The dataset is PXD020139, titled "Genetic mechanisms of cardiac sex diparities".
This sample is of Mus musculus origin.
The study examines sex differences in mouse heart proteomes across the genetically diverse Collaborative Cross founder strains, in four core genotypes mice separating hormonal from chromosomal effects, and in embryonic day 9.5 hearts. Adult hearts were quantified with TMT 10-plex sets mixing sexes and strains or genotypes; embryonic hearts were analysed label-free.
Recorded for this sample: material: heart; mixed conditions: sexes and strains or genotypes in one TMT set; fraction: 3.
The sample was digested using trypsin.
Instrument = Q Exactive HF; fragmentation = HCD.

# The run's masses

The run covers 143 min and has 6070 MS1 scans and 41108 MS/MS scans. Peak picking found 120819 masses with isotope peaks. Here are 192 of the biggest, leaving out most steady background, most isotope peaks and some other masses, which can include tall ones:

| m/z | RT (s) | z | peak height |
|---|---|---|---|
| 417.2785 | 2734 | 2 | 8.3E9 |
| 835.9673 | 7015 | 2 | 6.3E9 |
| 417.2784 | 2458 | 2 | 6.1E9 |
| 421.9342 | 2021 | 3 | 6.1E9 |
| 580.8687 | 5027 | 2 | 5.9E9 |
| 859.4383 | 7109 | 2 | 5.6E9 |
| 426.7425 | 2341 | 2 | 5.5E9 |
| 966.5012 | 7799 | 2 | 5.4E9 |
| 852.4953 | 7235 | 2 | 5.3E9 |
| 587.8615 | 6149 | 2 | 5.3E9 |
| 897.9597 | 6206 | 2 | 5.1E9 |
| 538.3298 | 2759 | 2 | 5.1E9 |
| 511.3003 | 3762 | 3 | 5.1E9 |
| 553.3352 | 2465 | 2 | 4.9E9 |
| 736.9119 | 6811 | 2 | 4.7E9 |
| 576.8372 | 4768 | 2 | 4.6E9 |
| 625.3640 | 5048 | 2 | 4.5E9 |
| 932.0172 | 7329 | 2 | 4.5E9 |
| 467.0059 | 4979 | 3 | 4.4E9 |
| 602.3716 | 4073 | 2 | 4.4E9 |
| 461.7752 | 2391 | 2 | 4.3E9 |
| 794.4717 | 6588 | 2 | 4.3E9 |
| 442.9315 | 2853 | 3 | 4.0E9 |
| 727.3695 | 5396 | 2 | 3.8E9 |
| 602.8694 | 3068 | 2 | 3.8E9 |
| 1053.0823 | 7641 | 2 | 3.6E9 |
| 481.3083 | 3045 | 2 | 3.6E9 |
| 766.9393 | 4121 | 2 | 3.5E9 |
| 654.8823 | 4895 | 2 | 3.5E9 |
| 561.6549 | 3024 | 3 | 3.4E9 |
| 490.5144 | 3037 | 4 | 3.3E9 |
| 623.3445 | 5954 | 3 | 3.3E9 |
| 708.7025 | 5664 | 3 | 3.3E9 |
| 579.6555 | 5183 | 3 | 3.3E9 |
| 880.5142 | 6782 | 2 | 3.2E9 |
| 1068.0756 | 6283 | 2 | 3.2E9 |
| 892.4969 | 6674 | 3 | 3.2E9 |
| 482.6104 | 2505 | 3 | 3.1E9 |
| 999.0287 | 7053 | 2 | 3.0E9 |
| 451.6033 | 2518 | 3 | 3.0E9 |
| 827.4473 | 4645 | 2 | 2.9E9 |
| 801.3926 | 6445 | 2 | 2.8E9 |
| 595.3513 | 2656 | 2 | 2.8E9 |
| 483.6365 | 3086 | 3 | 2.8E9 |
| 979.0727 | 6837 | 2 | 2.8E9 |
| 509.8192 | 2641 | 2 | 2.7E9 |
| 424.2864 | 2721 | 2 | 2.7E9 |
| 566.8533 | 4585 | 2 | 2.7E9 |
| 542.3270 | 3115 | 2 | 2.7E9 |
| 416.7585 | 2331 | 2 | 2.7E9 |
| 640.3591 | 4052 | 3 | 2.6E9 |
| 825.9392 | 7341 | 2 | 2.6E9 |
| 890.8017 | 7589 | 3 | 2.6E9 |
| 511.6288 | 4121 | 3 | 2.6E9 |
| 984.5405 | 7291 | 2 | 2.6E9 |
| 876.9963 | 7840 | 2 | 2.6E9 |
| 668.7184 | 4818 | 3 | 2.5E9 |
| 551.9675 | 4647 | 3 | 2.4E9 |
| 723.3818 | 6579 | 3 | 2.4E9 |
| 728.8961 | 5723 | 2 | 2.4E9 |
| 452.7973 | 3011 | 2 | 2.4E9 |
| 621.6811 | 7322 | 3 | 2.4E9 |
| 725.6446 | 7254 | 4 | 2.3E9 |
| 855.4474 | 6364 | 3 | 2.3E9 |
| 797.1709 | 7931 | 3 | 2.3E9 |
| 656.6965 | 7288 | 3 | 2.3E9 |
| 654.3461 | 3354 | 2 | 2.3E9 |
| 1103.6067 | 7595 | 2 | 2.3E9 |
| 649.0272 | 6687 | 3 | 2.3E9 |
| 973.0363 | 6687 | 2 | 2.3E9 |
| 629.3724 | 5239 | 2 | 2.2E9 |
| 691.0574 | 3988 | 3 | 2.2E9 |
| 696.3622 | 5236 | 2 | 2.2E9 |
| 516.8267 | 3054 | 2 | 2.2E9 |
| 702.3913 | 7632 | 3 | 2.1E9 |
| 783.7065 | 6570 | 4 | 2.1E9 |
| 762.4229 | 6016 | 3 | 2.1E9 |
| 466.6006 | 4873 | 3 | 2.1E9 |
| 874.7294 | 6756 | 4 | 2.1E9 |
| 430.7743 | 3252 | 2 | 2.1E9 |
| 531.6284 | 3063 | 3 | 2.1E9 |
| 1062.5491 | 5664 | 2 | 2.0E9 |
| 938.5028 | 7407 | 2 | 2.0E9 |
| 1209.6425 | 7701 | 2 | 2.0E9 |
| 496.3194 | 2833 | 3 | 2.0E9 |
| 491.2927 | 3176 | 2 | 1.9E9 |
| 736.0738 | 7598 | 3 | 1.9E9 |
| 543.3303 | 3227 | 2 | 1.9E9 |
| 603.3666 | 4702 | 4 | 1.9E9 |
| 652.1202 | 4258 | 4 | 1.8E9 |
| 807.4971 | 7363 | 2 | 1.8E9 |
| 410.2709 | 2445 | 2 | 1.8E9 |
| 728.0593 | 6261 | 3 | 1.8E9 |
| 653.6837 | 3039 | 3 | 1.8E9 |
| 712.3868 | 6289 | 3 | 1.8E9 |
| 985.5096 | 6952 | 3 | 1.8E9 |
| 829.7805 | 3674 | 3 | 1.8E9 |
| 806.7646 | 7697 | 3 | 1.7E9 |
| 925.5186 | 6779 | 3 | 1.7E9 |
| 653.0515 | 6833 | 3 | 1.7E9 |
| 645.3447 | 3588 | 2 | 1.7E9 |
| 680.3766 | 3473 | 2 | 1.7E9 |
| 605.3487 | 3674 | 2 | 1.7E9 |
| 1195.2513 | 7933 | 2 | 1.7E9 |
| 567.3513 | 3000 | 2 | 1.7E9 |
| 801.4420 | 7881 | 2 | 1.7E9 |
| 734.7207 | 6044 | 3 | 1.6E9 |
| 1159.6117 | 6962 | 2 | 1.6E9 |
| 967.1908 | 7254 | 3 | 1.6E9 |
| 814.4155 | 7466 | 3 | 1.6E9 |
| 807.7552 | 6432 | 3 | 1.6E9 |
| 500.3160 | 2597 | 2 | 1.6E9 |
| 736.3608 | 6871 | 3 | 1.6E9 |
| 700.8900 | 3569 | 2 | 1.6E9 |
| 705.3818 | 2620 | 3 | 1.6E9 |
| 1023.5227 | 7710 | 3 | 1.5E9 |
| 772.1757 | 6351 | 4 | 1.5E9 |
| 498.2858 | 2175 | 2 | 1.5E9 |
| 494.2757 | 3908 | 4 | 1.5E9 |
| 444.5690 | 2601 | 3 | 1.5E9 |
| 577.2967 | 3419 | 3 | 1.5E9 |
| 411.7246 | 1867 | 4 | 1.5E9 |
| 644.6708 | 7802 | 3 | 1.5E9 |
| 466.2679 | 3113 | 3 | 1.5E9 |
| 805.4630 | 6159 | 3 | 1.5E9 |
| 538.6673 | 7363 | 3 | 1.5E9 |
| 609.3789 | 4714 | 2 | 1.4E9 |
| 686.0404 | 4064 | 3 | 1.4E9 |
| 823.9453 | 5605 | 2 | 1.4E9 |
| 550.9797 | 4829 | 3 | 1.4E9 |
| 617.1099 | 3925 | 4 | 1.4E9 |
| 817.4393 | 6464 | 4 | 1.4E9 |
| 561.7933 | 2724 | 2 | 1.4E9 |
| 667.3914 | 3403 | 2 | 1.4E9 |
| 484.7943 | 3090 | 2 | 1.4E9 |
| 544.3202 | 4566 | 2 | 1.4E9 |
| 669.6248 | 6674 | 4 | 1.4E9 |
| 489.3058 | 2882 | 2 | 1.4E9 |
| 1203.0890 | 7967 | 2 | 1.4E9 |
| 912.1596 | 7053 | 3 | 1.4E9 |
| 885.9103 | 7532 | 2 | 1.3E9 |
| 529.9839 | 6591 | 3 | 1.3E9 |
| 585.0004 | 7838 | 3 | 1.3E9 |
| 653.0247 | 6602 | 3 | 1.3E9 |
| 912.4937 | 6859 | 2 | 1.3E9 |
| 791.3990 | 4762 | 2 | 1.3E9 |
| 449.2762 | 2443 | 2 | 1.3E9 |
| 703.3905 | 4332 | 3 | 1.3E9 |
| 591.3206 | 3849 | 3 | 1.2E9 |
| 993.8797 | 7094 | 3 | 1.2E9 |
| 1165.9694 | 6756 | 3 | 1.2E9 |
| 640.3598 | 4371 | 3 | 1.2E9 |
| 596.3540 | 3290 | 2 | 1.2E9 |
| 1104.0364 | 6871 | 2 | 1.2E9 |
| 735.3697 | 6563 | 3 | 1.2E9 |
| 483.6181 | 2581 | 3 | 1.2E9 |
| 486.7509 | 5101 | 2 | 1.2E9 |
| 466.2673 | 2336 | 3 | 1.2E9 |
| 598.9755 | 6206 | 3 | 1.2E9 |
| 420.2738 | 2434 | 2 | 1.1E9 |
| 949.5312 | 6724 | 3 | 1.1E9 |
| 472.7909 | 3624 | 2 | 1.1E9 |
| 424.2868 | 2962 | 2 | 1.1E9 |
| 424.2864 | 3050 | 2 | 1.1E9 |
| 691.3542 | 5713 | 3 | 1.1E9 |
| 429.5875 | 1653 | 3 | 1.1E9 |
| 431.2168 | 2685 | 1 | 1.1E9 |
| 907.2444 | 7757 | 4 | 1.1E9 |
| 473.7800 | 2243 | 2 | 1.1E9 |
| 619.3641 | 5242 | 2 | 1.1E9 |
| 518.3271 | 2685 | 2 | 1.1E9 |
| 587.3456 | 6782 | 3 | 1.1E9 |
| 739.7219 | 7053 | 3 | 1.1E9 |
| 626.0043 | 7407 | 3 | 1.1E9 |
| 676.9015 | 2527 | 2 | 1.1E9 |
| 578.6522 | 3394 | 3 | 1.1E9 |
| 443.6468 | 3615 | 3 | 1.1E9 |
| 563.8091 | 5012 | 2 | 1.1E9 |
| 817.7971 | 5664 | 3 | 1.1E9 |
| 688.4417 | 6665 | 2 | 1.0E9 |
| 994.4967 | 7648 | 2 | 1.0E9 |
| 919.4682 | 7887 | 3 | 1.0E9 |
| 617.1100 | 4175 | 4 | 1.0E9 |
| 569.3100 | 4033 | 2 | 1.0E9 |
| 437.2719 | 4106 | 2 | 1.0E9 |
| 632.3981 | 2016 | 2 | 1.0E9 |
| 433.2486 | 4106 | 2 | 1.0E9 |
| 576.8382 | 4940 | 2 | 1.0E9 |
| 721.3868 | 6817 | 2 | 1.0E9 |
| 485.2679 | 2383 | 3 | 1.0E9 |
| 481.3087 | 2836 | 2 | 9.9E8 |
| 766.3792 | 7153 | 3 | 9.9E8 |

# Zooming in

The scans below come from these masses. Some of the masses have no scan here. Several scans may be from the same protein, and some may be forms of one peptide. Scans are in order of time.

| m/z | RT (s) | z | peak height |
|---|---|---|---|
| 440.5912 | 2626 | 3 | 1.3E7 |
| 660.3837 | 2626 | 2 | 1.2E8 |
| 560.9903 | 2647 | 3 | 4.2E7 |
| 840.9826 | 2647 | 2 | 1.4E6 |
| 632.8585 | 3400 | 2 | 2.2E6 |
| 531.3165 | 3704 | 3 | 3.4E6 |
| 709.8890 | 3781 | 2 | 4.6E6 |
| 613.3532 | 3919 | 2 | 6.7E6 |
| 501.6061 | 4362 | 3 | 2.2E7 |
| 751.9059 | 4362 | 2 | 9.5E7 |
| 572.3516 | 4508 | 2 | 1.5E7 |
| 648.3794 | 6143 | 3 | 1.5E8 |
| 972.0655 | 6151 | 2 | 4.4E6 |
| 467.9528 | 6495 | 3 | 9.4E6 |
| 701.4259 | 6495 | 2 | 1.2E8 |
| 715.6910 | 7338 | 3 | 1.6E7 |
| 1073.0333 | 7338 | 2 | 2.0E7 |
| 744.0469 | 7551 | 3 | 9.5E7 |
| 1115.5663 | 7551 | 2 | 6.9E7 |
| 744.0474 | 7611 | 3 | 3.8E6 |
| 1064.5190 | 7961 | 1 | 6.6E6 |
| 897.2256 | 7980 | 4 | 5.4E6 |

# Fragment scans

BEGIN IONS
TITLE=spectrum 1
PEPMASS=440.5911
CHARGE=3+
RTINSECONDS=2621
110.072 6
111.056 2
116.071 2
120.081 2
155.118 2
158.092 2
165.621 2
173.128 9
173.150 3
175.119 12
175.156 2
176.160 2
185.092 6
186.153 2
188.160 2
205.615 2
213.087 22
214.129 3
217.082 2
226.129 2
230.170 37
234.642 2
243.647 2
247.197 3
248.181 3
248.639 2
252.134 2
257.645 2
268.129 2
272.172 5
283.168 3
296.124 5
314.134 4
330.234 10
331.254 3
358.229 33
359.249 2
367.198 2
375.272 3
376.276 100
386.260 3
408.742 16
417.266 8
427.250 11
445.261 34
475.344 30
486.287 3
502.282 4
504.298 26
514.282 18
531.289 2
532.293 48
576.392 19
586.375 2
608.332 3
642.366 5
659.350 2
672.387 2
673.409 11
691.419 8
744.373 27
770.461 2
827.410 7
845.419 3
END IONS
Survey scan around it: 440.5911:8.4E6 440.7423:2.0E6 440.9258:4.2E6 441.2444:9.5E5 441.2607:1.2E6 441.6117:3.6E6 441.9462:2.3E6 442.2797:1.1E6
Peak identities: 376.28: y1 +K(+229.16) | 475.34: y2 +V | 576.39: y3 +T | 691.42: y4 +D | 358.23: b1 +(+229.16)-Q | 445.26: b2 +S | 532.29: b3 +S | 744.37: b5 +PD | 845.42: b6 +T | 359.25: y1-NH3 | 673.41: y4-H2O | 770.46: y5-H2O | 427.25: b2-H2O | 514.28: b3-H2O | 827.41: b6-H2O | 330.23: a1 | 417.27: a2 | 504.30: a3 | 185.09: int(SP) | 213.09: int(PD) | 217.08: int(DT) | 296.12: int(PDT-H2O) | 314.13: int(PDT) | 230.17: whole tag
Leading candidate: (+229.16)-QSSPDTVK(+229.16) (0.99)
Protein: Collagen, type VI, alpha 3 (Col6a3, J3QQ16)

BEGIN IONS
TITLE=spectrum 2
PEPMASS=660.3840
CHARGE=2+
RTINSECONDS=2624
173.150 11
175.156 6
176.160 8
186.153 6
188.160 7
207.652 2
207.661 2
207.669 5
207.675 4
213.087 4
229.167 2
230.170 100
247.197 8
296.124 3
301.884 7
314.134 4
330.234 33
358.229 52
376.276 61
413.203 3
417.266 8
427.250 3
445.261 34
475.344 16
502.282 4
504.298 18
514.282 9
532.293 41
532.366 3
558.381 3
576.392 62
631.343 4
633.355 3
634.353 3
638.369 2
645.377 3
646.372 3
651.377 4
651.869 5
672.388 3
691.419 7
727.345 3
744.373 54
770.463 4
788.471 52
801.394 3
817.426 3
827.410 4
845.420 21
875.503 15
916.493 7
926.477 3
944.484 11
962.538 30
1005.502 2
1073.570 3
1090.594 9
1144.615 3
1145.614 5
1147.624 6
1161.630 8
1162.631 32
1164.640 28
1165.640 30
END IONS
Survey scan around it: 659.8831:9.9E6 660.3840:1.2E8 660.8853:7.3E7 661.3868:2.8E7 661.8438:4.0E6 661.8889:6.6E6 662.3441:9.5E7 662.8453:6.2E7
The same neutral mass as scan 1, in a different charge state and at about the same time. Recurring here: that scan's b2, b3, b5, b6, y1, y2, y3 and y4.
Peak identities: 376.28: y1 +K(+229.16) | 475.34: y2 +V | 576.39: y3 +T | 691.42: y4 +D | 788.47: y5 +P | 875.50: y6 +S | 962.54: y7 +S | 358.23: b1 +(+229.16)-Q | 445.26: b2 +S | 532.29: b3 +S | 744.37: b5 +PD | 845.42: b6 +T | 944.48: b7 +V | 558.38: y3-H2O | 770.46: y5-H2O | 427.25: b2-H2O | 514.28: b3-H2O | 727.35: b5-NH3 | 827.41: b6-H2O | 926.48: b7-H2O | 330.23: a1 | 417.27: a2 | 504.30: a3 | 817.43: a6 | 916.49: a7 | 651.38: precursor-H2O^2 | 651.87: precursor-NH3^2 | 213.09: int(PD) | 296.12: int(PDT-H2O) | 314.13: int(PDT) | 413.20: int(PDTV) | 230.17: whole tag
Leading candidate: (+229.16)-QSSPDTVK(+229.16) (0.99)
Protein: Collagen, type VI, alpha 3 (Col6a3, J3QQ16)

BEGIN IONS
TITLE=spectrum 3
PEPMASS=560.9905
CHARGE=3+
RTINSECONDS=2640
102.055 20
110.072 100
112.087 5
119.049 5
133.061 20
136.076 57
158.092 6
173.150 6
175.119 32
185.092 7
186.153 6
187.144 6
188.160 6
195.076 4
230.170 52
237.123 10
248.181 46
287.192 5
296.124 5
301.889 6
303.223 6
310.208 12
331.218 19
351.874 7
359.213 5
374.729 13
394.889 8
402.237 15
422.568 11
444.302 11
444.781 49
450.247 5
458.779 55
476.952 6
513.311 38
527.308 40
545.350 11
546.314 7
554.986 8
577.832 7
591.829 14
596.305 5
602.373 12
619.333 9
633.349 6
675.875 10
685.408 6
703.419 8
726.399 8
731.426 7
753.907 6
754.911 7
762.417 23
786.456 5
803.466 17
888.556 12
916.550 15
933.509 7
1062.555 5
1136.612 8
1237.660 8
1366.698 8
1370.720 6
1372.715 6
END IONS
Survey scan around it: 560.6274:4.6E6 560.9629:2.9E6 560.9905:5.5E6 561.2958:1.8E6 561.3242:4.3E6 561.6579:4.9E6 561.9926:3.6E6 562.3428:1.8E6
Peak identities: 175.12: y1 +R | 310.21: y3^2 +SK(+229.16) | 374.73: y4^2 +E | 1136.61: y8 | 1237.66: y9 +T | 619.33: y9^2 | 675.88: y10^2 +L | 331.22: b1 +(+229.16)-T | 444.30: b2 +L | 545.35: b3 +T | 602.37: b4 +G | 703.42: b5 +T | 933.51: b7 +TE | 1062.56: b8 +E | 158.09: y1-NH3 | 731.43: y4-NH3 | 685.41: b5-H2O | 786.46: b6-H2O | 303.22: a1 | 554.99: precursor-H2O^3 | 102.06: Imm-E | 112.09: Imm-R-NH3 | 230.17: whole tag
Leading candidate: (+229.16)-TLTGTTEESK(+229.16)R (0.99)
Protein: Collagen, type VI, alpha 3 (Col6a3, J3QQ16)

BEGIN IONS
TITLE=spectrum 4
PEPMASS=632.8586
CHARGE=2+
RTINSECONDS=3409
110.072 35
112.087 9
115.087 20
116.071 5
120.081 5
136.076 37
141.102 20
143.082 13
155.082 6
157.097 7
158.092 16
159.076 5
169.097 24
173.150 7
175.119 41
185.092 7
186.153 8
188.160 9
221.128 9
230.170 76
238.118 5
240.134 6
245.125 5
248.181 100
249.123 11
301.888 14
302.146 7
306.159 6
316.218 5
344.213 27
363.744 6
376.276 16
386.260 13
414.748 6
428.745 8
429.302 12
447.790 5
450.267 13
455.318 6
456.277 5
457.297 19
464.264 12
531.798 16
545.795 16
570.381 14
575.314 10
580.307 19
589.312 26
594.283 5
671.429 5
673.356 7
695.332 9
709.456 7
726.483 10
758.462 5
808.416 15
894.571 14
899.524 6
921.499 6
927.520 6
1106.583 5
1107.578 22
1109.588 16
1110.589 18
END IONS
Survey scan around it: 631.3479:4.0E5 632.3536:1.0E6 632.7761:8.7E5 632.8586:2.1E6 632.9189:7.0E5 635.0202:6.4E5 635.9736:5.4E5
Peak identities: 175.12: y1 +R | 594.28: y6 | 695.33: y7 +T | 808.42: y8 +L | 921.50: y9 +I | 344.21: b1 +(+229.16)-N | 457.30: b2 +I | 570.38: b3 +L | 671.43: b4 +T | 758.46: b5 +S | 158.09: y1-NH3 | 245.13: y2-NH3 | 302.15: y3-NH3 | 316.22: a1 | 429.30: a2 | 112.09: Imm-R-NH3 | 230.17: whole tag
Leading candidate: (+229.16)-NILTSSTGSR (0.99)
Protein: Collagen, type VI, alpha 3 (Col6a3, J3QQ16)

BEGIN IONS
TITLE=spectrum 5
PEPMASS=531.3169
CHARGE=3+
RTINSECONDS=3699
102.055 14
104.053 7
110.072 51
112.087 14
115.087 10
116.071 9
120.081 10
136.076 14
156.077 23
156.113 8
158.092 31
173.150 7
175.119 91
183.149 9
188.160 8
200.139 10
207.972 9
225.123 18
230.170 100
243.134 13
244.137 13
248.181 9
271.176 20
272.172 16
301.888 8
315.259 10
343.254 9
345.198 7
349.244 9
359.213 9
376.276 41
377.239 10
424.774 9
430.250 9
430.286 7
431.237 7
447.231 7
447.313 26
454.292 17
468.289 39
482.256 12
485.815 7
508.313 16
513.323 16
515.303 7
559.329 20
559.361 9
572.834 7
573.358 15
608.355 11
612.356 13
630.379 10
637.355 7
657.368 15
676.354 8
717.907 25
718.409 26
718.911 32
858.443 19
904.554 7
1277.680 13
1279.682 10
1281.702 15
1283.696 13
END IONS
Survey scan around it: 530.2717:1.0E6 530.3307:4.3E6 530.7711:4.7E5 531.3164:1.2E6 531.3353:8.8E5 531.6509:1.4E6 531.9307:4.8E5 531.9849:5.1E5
Peak identities: 175.12: y1 +R | 447.23: y4 +NTG | 657.37: y6 +PL | 858.44: y9 +GGS | 608.36: y10^2 +K(+229.16) | 377.24: b1 +(+229.16)-F | 424.77: b4^2 +K(+229.16)GG | 468.29: b5^2 +S | 573.36: b7^2 +PL | 630.38: b8^2 +N | 158.09: y1-NH3 | 349.24: a1 | 112.09: Imm-R-NH3 | 120.08: Imm-F | 230.17: whole tag
Leading candidate: (+229.16)-FK(+229.16)GGSPLNTGR (0.99)
Protein: Collagen, type VI, alpha 3 (Col6a3, J3QQ16)

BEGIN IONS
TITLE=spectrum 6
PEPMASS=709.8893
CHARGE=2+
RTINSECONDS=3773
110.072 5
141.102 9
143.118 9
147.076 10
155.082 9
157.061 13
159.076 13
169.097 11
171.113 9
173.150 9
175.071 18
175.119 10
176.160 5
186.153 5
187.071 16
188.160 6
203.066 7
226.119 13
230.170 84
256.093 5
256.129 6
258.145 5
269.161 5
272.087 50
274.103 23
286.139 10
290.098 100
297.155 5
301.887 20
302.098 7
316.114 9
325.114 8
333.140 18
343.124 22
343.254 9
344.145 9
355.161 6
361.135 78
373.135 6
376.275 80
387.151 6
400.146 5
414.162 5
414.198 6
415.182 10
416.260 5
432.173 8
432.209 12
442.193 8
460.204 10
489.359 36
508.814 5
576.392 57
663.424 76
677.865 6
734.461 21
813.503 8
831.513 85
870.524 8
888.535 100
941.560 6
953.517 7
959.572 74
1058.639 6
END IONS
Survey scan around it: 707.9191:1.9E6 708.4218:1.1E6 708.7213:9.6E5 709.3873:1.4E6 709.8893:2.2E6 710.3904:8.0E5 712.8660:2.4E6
Peak identities: 376.28: y1 +K(+229.16) | 489.36: y2 +L | 576.39: y3 +S | 663.42: y4 +S | 734.46: y5 +A | 831.51: y6 +P | 416.26: y6^2 | 888.54: y7 +G | 959.57: y8 +A | 1058.64: y9 +V | 175.07: b2 +SS | 290.10: b3 +D | 361.14: b4 +A | 460.20: b5 +V | 813.50: y6-H2O | 870.52: y7-H2O | 941.56: y8-H2O | 157.06: b2-H2O | 272.09: b3-H2O | 343.12: b4-H2O | 442.19: b5-H2O | 147.08: a2 | 333.14: a4 | 432.21: a5 | 141.10: int(PA-CO) | 143.12: int(AV-CO) | 155.08: int(GP) | 159.08: int(AS) | 169.10: int(PA) | 171.11: int(AV) | 187.07: int(DA) | 203.07: int(SD) | 226.12: int(AGP) | 256.09: int(SDA-H2O) | 256.13: int(PAS) | 274.10: int(SDA) | 286.14: int(DAV) | 297.16: int(AGPA) | 230.17: whole tag
Leading candidate: SSDAVAGPASSLK(+229.16) (0.99)
Protein: Collagen, type VI, alpha 3 (Col6a3, J3QQ16)

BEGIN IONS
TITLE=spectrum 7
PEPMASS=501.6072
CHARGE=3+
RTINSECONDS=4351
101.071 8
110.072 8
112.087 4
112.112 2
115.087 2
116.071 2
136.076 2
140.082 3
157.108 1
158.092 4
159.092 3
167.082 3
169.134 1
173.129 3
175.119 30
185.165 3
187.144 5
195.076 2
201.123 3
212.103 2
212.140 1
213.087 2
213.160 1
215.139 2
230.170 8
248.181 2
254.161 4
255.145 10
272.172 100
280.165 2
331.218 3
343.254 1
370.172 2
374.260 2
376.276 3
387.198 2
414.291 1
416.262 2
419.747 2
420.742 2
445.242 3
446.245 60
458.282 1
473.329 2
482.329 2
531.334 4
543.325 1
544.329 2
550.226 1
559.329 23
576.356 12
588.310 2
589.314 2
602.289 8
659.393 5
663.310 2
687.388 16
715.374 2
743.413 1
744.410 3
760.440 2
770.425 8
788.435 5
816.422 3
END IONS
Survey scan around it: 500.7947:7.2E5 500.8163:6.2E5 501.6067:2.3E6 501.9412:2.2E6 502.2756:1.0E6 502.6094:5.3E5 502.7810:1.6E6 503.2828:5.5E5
Peak identities: 175.12: y1 +R | 272.17: y2 +P | 387.20: y3 +D | 602.29: y5 +TN | 715.37: y6 +I | 816.42: y7 +T | 331.22: b1 +(+229.16)-T | 446.25: b2 +D | 559.33: b3 +L | 687.39: b4 +Q | 788.44: b5 +T | 157.11: y1-H2O | 158.09: y1-NH3 | 254.16: y2-H2O | 255.15: y2-NH3 | 370.17: y3-NH3 | 770.43: b5-H2O | 531.33: a3 | 659.39: a4 | 760.44: a5 | 187.14: int(TI-CO) | 213.09: int(DP) | 215.14: int(TI) | 101.07: Imm-Q | 112.09: Imm-R-NH3 | 230.17: whole tag
Leading candidate: (+229.16)-TDLQTITNDPR (0.99)
Protein: Collagen, type VI, alpha 3 (Col6a3, J3QQ16)

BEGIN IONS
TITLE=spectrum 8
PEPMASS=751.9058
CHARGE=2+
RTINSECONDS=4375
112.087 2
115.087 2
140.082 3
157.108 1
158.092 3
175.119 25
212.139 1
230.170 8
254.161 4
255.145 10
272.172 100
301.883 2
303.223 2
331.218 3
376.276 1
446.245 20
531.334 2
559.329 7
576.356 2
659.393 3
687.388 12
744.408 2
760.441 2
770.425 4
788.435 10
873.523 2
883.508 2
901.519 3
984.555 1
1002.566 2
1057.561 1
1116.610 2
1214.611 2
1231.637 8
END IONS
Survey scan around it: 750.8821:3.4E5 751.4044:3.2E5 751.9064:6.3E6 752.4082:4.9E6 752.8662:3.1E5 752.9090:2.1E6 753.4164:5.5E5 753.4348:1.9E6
The same neutral mass as scan 7, in a different charge state and at about the same time. Recurring here: that scan's b1, b2, b3, b4, b5, y1 and y2.
Peak identities: 175.12: y1 +R | 272.17: y2 +P | 1057.56: y9 | 331.22: b1 +(+229.16)-T | 446.25: b2 +D | 559.33: b3 +L | 687.39: b4 +Q | 788.44: b5 +T | 901.52: b6 +I | 1002.57: b7 +T | 1116.61: b8 +N | 1231.64: b9 +D | 157.11: y1-H2O | 158.09: y1-NH3 | 254.16: y2-H2O | 255.15: y2-NH3 | 770.43: b5-H2O | 883.51: b6-H2O | 984.56: b7-H2O | 1214.61: b9-NH3 | 303.22: a1 | 531.33: a3 | 659.39: a4 | 760.44: a5 | 873.52: a6 | 112.09: Imm-R-NH3 | 230.17: whole tag
Leading candidate: (+229.16)-TDLQTITNDPR (0.99)
Protein: Collagen, type VI, alpha 3 (Col6a3, J3QQ16)

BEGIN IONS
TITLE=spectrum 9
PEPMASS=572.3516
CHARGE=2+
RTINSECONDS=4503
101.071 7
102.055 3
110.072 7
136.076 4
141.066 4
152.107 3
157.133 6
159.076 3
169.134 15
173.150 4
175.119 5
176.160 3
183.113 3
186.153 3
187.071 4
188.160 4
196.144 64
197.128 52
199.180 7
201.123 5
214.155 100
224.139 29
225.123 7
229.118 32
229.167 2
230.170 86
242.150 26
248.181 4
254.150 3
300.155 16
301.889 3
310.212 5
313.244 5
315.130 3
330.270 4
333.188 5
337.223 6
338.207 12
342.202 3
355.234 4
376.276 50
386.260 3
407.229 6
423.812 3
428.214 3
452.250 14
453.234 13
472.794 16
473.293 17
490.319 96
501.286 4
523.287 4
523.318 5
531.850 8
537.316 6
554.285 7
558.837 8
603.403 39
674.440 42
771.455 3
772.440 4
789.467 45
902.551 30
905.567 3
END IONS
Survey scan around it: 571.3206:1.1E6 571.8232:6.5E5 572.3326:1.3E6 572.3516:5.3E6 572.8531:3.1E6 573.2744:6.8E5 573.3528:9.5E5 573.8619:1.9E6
Peak identities: 376.28: y1 +K(+229.16) | 490.32: y2 +N | 603.40: y3 +I | 674.44: y4 +A | 789.47: y5 +D | 902.55: y6 +I | 242.15: b2 +QI | 355.23: b3 +I | 473.29: y2-NH3 | 771.46: y5-H2O | 772.44: y5-NH3 | 224.14: b2-H2O | 225.12: b2-NH3 | 337.22: b3-H2O | 338.21: b3-NH3 | 452.25: b4-H2O | 453.23: b4-NH3 | 523.29: b5-H2O | 101.07: a1 | 214.16: a2 | 159.08: int(DA-CO) | 187.07: int(DA) | 201.12: int(ID-CO) | 229.12: int(ID) | 300.16: int(IDA) | 342.20: int(IID) | 230.17: whole tag
Leading candidate: QIIDAINK(+229.16) (0.99)
Protein: Collagen, type VI, alpha 3 (Col6a3, J3QQ16)

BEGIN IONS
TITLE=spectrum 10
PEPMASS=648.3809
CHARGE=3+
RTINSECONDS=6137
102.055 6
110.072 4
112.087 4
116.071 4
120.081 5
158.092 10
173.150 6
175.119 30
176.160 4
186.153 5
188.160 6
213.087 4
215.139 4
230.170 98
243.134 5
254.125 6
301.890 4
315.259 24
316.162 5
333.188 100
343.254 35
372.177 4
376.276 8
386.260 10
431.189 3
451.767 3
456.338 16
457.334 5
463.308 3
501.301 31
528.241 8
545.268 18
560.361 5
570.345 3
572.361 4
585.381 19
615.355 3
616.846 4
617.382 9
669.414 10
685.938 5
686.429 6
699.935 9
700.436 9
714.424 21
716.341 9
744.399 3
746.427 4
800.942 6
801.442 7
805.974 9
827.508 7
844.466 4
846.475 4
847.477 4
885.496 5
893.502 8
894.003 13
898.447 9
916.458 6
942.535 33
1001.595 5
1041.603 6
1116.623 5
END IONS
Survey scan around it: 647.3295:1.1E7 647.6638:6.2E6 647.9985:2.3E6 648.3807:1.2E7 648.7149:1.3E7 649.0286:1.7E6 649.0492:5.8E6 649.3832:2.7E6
Peak identities: 175.12: y1 +R | 333.19: y3 +GT | 545.27: y5 +PD | 451.77: y6^2 +K(+229.16) | 1001.60: y7 +V | 501.30: y7^2 | 1116.62: y8 +D | 615.36: y9^2 +L | 744.40: y11^2 +EE | 800.94: y12^2 +I | 343.25: b1 +(+229.16)-I | 456.34: b2 +I | 585.38: b3 +E | 714.42: b4 +E | 827.51: b5 +L | 942.54: b6 +D | 1041.60: b7 +V | 699.94: b8^2 +K(+229.16) | 805.97: b10^2 +PD | 158.09: y1-NH3 | 316.16: y3-NH3 | 431.19: y4-NH3 | 528.24: y5-NH3 | 885.50: y6-NH3 | 315.26: a1 | 686.43: a4 | 213.09: int(PD) | 215.14: int(IE-CO) | 243.13: int(IE) | 372.18: int(IEE) | 457.33: int(VK(+229.16)) | 570.35: int(K(+229.16)PD) | 572.36: int(DVK(+229.16)) | 669.41: int(DVK(+229.16)P) | 102.06: Imm-E | 112.09: Imm-R-NH3 | 230.17: whole tag | 700.44: b8^2 13C | 801.44: y12^2 13C
Leading candidate: (+229.16)-IIEELDVK(+229.16)PDGTR (0.99)
Protein: Collagen, type VI, alpha 3 (Col6a3, J3QQ16)
Likely interfering peptide: (+229.16)-DAGEGGLSLAVEGPSK(+229.16), 3+, precursor 649.03. Ions: 376.28: y1 | 463.31: y2 | 560.36: y3 | 617.38: y4 | 716.34: b6 | 746.43: y5 | 916.46: b8

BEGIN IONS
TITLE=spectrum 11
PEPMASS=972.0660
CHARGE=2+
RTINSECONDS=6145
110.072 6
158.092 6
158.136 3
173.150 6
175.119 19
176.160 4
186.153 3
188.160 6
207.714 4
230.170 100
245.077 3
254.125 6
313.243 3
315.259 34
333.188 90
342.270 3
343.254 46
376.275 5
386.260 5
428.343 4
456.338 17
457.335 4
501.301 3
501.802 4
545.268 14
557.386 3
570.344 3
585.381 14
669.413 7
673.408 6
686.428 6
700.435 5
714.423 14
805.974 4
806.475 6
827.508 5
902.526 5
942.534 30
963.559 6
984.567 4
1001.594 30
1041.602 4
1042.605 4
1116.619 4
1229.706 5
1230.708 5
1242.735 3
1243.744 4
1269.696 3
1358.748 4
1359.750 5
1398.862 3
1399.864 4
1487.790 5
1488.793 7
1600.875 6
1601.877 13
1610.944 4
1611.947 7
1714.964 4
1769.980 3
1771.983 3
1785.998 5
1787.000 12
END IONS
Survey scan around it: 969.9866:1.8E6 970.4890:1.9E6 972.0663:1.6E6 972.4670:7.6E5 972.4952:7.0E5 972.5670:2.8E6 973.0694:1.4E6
The same neutral mass as scan 10, in a different charge state and at about the same time. Recurring here: that scan's b7, b10^2, y1, y3, y5, y7, y7^2 and y8.
Peak identities: 175.12: y1 +R | 333.19: y3 +GT | 545.27: y5 +PD | 902.53: y6 +K(+229.16) | 1001.59: y7 +V | 501.30: y7^2 | 1116.62: y8 +D | 1229.71: y9 +L | 1358.75: y10 +E | 1487.79: y11 +E | 1600.88: y12 +I | 343.25: b1 +(+229.16)-I | 456.34: b2 +I | 585.38: b3 +E | 714.42: b4 +E | 827.51: b5 +L | 942.53: b6 +D | 1041.60: b7 +V | 1398.86: b8 +K(+229.16) | 1610.94: b10 +PD | 805.97: b10^2 | 158.09: y1-NH3 | 984.57: y7-NH3 | 315.26: a1 | 428.34: a2 | 557.39: a3 | 686.43: a4 | 963.56: precursor-NH3^2 | 457.34: int(VK(+229.16)) | 570.34: int(K(+229.16)PD) | 669.41: int(DVK(+229.16)P) | 230.17: whole tag | 501.80: y7^2 13C | 806.48: b10^2 13C | 1042.61: b7 13C | 1230.71: y9 13C | 1359.75: y10 13C | 1399.86: b8 13C | 1488.79: y11 13C
Leading candidate: (+229.16)-IIEELDVK(+229.16)PDGTR (0.99)
Protein: Collagen, type VI, alpha 3 (Col6a3, J3QQ16)

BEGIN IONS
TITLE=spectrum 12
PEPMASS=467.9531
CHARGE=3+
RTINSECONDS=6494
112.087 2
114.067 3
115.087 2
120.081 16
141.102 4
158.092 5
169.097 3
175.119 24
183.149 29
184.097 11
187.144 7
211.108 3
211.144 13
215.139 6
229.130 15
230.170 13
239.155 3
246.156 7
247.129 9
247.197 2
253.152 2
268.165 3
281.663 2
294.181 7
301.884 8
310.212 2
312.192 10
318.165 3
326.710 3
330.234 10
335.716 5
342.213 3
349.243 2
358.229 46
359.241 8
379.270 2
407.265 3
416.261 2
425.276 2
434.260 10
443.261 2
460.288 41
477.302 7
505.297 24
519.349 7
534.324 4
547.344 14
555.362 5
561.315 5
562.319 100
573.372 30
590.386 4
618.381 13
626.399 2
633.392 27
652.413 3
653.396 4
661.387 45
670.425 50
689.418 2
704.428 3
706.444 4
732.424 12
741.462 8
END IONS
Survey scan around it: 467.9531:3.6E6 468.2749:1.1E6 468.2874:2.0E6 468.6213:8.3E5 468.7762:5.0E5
Peak identities: 175.12: y1 +R | 246.16: y2 +A | 359.24: y3 +I | 460.29: y4 +T | 573.37: y5 +L | 670.43: y6 +P | 335.72: y6^2 | 741.46: y7 +A | 358.23: b1 +(+229.16)-Q | 505.30: b2 +F | 562.32: b3 +G | 661.39: b4 +V | 732.42: b5 +A | 158.09: y1-NH3 | 229.13: y2-NH3 | 342.21: y3-NH3 | 443.26: y4-NH3 | 555.36: y5-H2O | 652.41: y6-H2O | 653.40: y6-NH3 | 326.71: y6-H2O^2 | 330.23: a1 | 477.30: a2 | 534.32: a3 | 633.39: a4 | 704.43: a5 | 141.10: int(AP-CO) | 169.10: int(AP) | 183.15: int(PL-CO) | 187.14: int(LT-CO) | 211.14: int(PL) | 215.14: int(LT) | 268.17: int(VAP) | 294.18: int(PLT-H2O) | 312.19: int(PLT) | 425.28: int(PLTI) | 112.09: Imm-R-NH3 | 120.08: Imm-F | 230.17: whole tag
Leading candidate: (+229.16)-QFGVAPLTIAR (0.99)
Protein: Collagen, type VI, alpha 3 (Col6a3, J3QQ16)

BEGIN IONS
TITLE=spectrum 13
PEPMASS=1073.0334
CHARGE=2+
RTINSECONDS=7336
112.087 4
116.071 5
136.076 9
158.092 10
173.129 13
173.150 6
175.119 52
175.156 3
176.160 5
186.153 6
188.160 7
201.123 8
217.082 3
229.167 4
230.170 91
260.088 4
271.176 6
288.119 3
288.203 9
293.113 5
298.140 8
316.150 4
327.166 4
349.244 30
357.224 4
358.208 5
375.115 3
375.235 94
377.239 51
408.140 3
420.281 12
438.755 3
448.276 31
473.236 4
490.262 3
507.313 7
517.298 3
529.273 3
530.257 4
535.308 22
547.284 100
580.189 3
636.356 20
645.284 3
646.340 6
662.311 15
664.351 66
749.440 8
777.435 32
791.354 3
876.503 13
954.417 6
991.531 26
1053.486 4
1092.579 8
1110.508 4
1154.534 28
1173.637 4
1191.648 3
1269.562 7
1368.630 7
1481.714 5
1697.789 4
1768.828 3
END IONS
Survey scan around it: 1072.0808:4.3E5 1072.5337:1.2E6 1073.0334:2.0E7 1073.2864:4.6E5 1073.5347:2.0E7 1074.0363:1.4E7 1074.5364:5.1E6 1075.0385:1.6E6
Peak identities: 175.12: y1 +R | 288.20: y2 +I | 375.24: y3 +S | 490.26: y4 +D | 547.28: y5 +G | 662.31: y6 +D | 791.35: y7 +E | 954.42: y8 +Y | 1053.49: y9 +V | 1154.53: y10 +T | 1269.56: y11 +D | 1368.63: y12 +V | 1481.71: y13 +I | 1697.79: y15 +SE | 1768.83: y16 +A | 377.24: b1 +(+229.16)-F | 448.28: b2 +A | 535.31: b3 +S | 664.35: b4 +E | 777.44: b5 +I | 876.50: b6 +V | 991.53: b7 +D | 1092.58: b8 +T | 1191.65: b9 +V | 158.09: y1-NH3 | 271.18: y2-NH3 | 357.22: y3-H2O | 358.21: y3-NH3 | 473.24: y4-NH3 | 529.27: y5-H2O | 530.26: y5-NH3 | 645.28: y6-NH3 | 517.30: b3-H2O | 646.34: b4-H2O | 1173.64: b9-H2O | 349.24: a1 | 420.28: a2 | 507.31: a3 | 636.36: a4 | 749.44: a5 | 173.13: int(TV-CO) | 201.12: int(TV) | 217.08: int(SE) | 260.09: int(GDS) | 288.12: int(ASE) | 293.11: int(YE) | 298.14: int(VDT-H2O) | 316.15: int(VDT) | 375.12: int(DGDS) | 408.14: int(YED) | 112.09: Imm-R-NH3 | 136.08: Imm-Y | 230.17: whole tag
Leading candidate: (+229.16)-FASEIVDTVYEDGDSIR (0.99)
Protein: Collagen, type VI, alpha 3 (Col6a3, J3QQ16)

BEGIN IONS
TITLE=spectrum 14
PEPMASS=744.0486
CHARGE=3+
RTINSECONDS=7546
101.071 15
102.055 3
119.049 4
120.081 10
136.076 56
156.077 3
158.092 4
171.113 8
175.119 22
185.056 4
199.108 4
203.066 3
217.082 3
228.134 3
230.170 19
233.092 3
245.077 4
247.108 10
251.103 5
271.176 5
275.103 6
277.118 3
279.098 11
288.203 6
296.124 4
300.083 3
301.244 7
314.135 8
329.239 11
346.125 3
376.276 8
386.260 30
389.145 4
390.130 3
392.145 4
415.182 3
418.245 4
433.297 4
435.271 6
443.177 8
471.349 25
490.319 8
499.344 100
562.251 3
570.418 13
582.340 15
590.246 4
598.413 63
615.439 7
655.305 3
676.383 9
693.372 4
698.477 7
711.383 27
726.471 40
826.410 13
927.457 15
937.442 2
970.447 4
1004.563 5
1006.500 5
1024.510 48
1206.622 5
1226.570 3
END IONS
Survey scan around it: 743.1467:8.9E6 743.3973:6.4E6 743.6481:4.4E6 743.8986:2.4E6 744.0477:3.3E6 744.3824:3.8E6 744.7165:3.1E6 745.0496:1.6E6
Peak identities: 175.12: y1 +R | 288.20: y2 +L | 435.27: y3 +F | 582.34: y4 +F | 711.38: y5 +E | 826.41: y6 +D | 927.46: y7 +T | 1024.51: y8 +P | 1226.57: y10 +SD | 329.24: b1 +(+229.16)-V | 386.26: b2 +G | 499.34: b3 +L | 598.41: b4 +V | 726.47: b5 +Q | 1004.56: b7 +YN(+0.98) | 1206.62: b9 +SD | 158.09: y1-NH3 | 271.18: y2-NH3 | 418.25: y3-NH3 | 693.37: y5-H2O | 1006.50: y8-H2O | 301.24: a1 | 471.35: a3 | 570.42: a4 | 698.48: a5 | 171.11: int(GL) | 185.06: int(N(+0.98)S-H2O) | 199.11: int(PT) | 203.07: int(N(+0.98)S) | 217.08: int(TD) | 228.13: int(VQ) | 245.08: int(DE) | 251.10: int(YN(+0.98)-CO) | 277.12: int(EF) | 279.10: int(YN(+0.98)) | 296.12: int(DPT-H2O) | 314.14: int(DPT) | 346.13: int(TDE) | 392.15: int(DEF) | 443.18: int(PTDE) | 590.25: int(PTDEF) | 101.07: Imm-Q | 102.06: Imm-E | 120.08: Imm-F | 136.08: Imm-Y | 230.17: whole tag
Leading candidate: (+229.16)-VGLVQYN(+0.98)SDPTDEFFLR (0.98)
Protein: Collagen, type VI, alpha 3 (Col6a3, J3QQ16)

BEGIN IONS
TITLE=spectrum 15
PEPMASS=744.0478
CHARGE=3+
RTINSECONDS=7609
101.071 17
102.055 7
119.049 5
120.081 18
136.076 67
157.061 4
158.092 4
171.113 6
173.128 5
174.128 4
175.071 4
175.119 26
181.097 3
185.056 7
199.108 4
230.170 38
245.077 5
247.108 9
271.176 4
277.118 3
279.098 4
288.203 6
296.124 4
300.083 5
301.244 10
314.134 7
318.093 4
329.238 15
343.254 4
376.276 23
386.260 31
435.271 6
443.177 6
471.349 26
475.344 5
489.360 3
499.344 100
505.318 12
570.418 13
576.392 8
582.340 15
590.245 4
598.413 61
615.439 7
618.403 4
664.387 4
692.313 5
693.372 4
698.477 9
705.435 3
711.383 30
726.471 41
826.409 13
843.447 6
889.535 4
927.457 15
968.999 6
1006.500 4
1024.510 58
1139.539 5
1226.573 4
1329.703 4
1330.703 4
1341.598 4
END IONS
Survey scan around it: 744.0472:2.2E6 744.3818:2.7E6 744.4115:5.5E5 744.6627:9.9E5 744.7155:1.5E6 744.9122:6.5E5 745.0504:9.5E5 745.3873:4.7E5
The same precursor as scan 14. The peaks in common include that scan's y2, y3, y4, y5, y6, y7, y8 and y10.
Peak identities: 175.12: y1 +R | 288.20: y2 +L | 435.27: y3 +F | 582.34: y4 +F | 711.38: y5 +E | 826.41: y6 +D | 927.46: y7 +T | 1024.51: y8 +P | 1139.54: y9 +D | 1226.57: y10 +S | 1341.60: y11 +N(+0.98) | 329.24: b1 +(+229.16)-V | 386.26: b2 +G | 499.34: b3 +L | 598.41: b4 +V | 726.47: b5 +Q | 889.54: b6 +Y | 158.09: y1-NH3 | 271.18: y2-NH3 | 693.37: y5-H2O | 1006.50: y8-H2O | 301.24: a1 | 471.35: a3 | 570.42: a4 | 698.48: a5 | 171.11: int(GL) | 181.10: int(PT-H2O) | 199.11: int(PT) | 245.08: int(DE) | 277.12: int(EF) | 279.10: int(YN(+0.98)) | 296.12: int(DPT-H2O) | 300.08: int(N(+0.98)SD-H2O) | 314.13: int(DPT) | 318.09: int(N(+0.98)SD) | 443.18: int(PTDE) | 590.25: int(PTDEF) | 101.07: Imm-Q | 102.06: Imm-E | 120.08: Imm-F | 136.08: Imm-Y | 230.17: whole tag
Leading candidate: (+229.16)-VGLVQYN(+0.98)SDPTDEFFLR (0.98)
Protein: Collagen, type VI, alpha 3 (Col6a3, J3QQ16)

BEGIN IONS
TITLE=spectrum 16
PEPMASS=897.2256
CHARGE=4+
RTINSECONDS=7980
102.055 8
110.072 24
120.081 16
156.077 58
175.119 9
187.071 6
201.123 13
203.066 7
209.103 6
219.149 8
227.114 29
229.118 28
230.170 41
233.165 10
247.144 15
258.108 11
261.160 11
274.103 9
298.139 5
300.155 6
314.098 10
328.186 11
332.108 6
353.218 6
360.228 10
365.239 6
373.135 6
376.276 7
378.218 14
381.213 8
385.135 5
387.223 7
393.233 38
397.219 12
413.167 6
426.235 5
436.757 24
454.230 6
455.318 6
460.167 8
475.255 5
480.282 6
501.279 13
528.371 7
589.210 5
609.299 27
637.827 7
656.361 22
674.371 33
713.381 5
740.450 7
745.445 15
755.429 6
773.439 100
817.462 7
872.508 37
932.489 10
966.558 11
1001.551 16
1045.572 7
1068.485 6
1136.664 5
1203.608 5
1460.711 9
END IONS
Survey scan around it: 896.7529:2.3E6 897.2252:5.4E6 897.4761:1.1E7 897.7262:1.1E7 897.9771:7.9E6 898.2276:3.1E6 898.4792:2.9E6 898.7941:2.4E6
Peak identities: 156.08: y1 +H | 227.11: y2 +A | 397.22: y4 +GI | 609.30: y6 +PD | 966.56: y7 +K(+229.16) | 1136.66: y9 +AV | 713.38: y12^2 +SSD | 393.23: b1 +(+229.16)-Y | 674.37: b4 +PPS | 773.44: b5 +V | 872.51: b6 +V | 1001.55: b7 +E | 1203.61: b9 +SD | 1460.71: b12 +AAD | 209.10: y2-H2O | 656.36: b4-H2O | 755.43: b5-H2O | 365.24: a1 | 745.45: a5 | 187.07: int(DA) | 201.12: int(VE-CO) | 203.07: int(SD) | 219.15: int(VF-CO) | 229.12: int(VE) | 233.17: int(FL-CO) | 247.14: int(VF) | 258.11: int(DAA) | 261.16: int(FL) | 274.10: int(SDA) | 300.16: int(ADI) | 314.10: int(ESD-H2O) | 328.19: int(VVE) | 332.11: int(ESD) | 360.23: int(IVF) | 373.14: int(DAAD) | 381.21: int(PPSV) | 454.23: int(PDGIA) | 455.32: int(K(+229.16)P) | 475.26: int(DIVF) | 480.28: int(PPSVV) | 528.37: int(AVK(+229.16)) | 102.06: Imm-E | 110.07: Imm-H | 120.08: Imm-F | 230.17: whole tag
Leading candidate: (+229.16)-YPPSVVESDAADIVFLIDSSDAVK(+229.16)PDGIAH (0.90)
Protein: Collagen, type VI, alpha 3 (Col6a3, J3QQ16)

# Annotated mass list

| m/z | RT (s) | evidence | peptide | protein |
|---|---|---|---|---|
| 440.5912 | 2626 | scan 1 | (+229.16)-QSSPDTVK(+229.16) | Col6a3 |
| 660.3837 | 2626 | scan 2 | (+229.16)-QSSPDTVK(+229.16) | Col6a3 |
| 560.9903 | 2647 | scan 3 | (+229.16)-TLTGTTEESK(+229.16)R | Col6a3 |
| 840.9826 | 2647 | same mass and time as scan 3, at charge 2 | (+229.16)-TLTGTTEESK(+229.16)R | Col6a3 |
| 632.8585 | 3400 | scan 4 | (+229.16)-NILTSSTGSR | Col6a3 |
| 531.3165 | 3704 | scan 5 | (+229.16)-FK(+229.16)GGSPLNTGR | Col6a3 |
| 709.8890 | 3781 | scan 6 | SSDAVAGPASSLK(+229.16) | Col6a3 |
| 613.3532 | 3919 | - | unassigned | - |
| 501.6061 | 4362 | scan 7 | (+229.16)-TDLQTITNDPR | Col6a3 |
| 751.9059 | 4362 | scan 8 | (+229.16)-TDLQTITNDPR | Col6a3 |
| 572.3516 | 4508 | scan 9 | QIIDAINK(+229.16) | Col6a3 |
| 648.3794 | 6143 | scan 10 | (+229.16)-IIEELDVK(+229.16)PDGTR | Col6a3 |
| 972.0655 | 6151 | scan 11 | (+229.16)-IIEELDVK(+229.16)PDGTR | Col6a3 |
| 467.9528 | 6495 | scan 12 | (+229.16)-QFGVAPLTIAR | Col6a3 |
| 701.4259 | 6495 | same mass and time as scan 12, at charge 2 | (+229.16)-QFGVAPLTIAR | Col6a3 |
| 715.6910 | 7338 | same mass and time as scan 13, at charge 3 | (+229.16)-FASEIVDTVYEDGDSIR | Col6a3 |
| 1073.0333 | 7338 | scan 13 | (+229.16)-FASEIVDTVYEDGDSIR | Col6a3 |
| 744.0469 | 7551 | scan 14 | (+229.16)-VGLVQYN(+0.98)SDPTDEFFLR | Col6a3 |
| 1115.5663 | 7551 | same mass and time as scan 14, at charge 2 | (+229.16)-VGLVQYN(+0.98)SDPTDEFFLR | Col6a3 |
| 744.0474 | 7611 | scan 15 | (+229.16)-VGLVQYN(+0.98)SDPTDEFFLR | Col6a3 |
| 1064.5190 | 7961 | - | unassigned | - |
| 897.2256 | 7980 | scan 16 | (+229.16)-YPPSVVESDAADIVFLIDSSDAVK(+229.16)PDGIAH | Col6a3 |

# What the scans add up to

- Scans 1, 2, 3, 4, 5, 6, 7, 8, 9, 10, 11, 12, 13, 14, 15 and 16: 12 peptides of Collagen, type VI, alpha 3 (Col6a3, J3QQ16). These scans cover residues 218-228, 254-266, 344-356, 508-517, 751-761, 815-844, 898-908, 971-981, 1051-1084, 1091-1098 and 1329-1336 of its 2677 residues.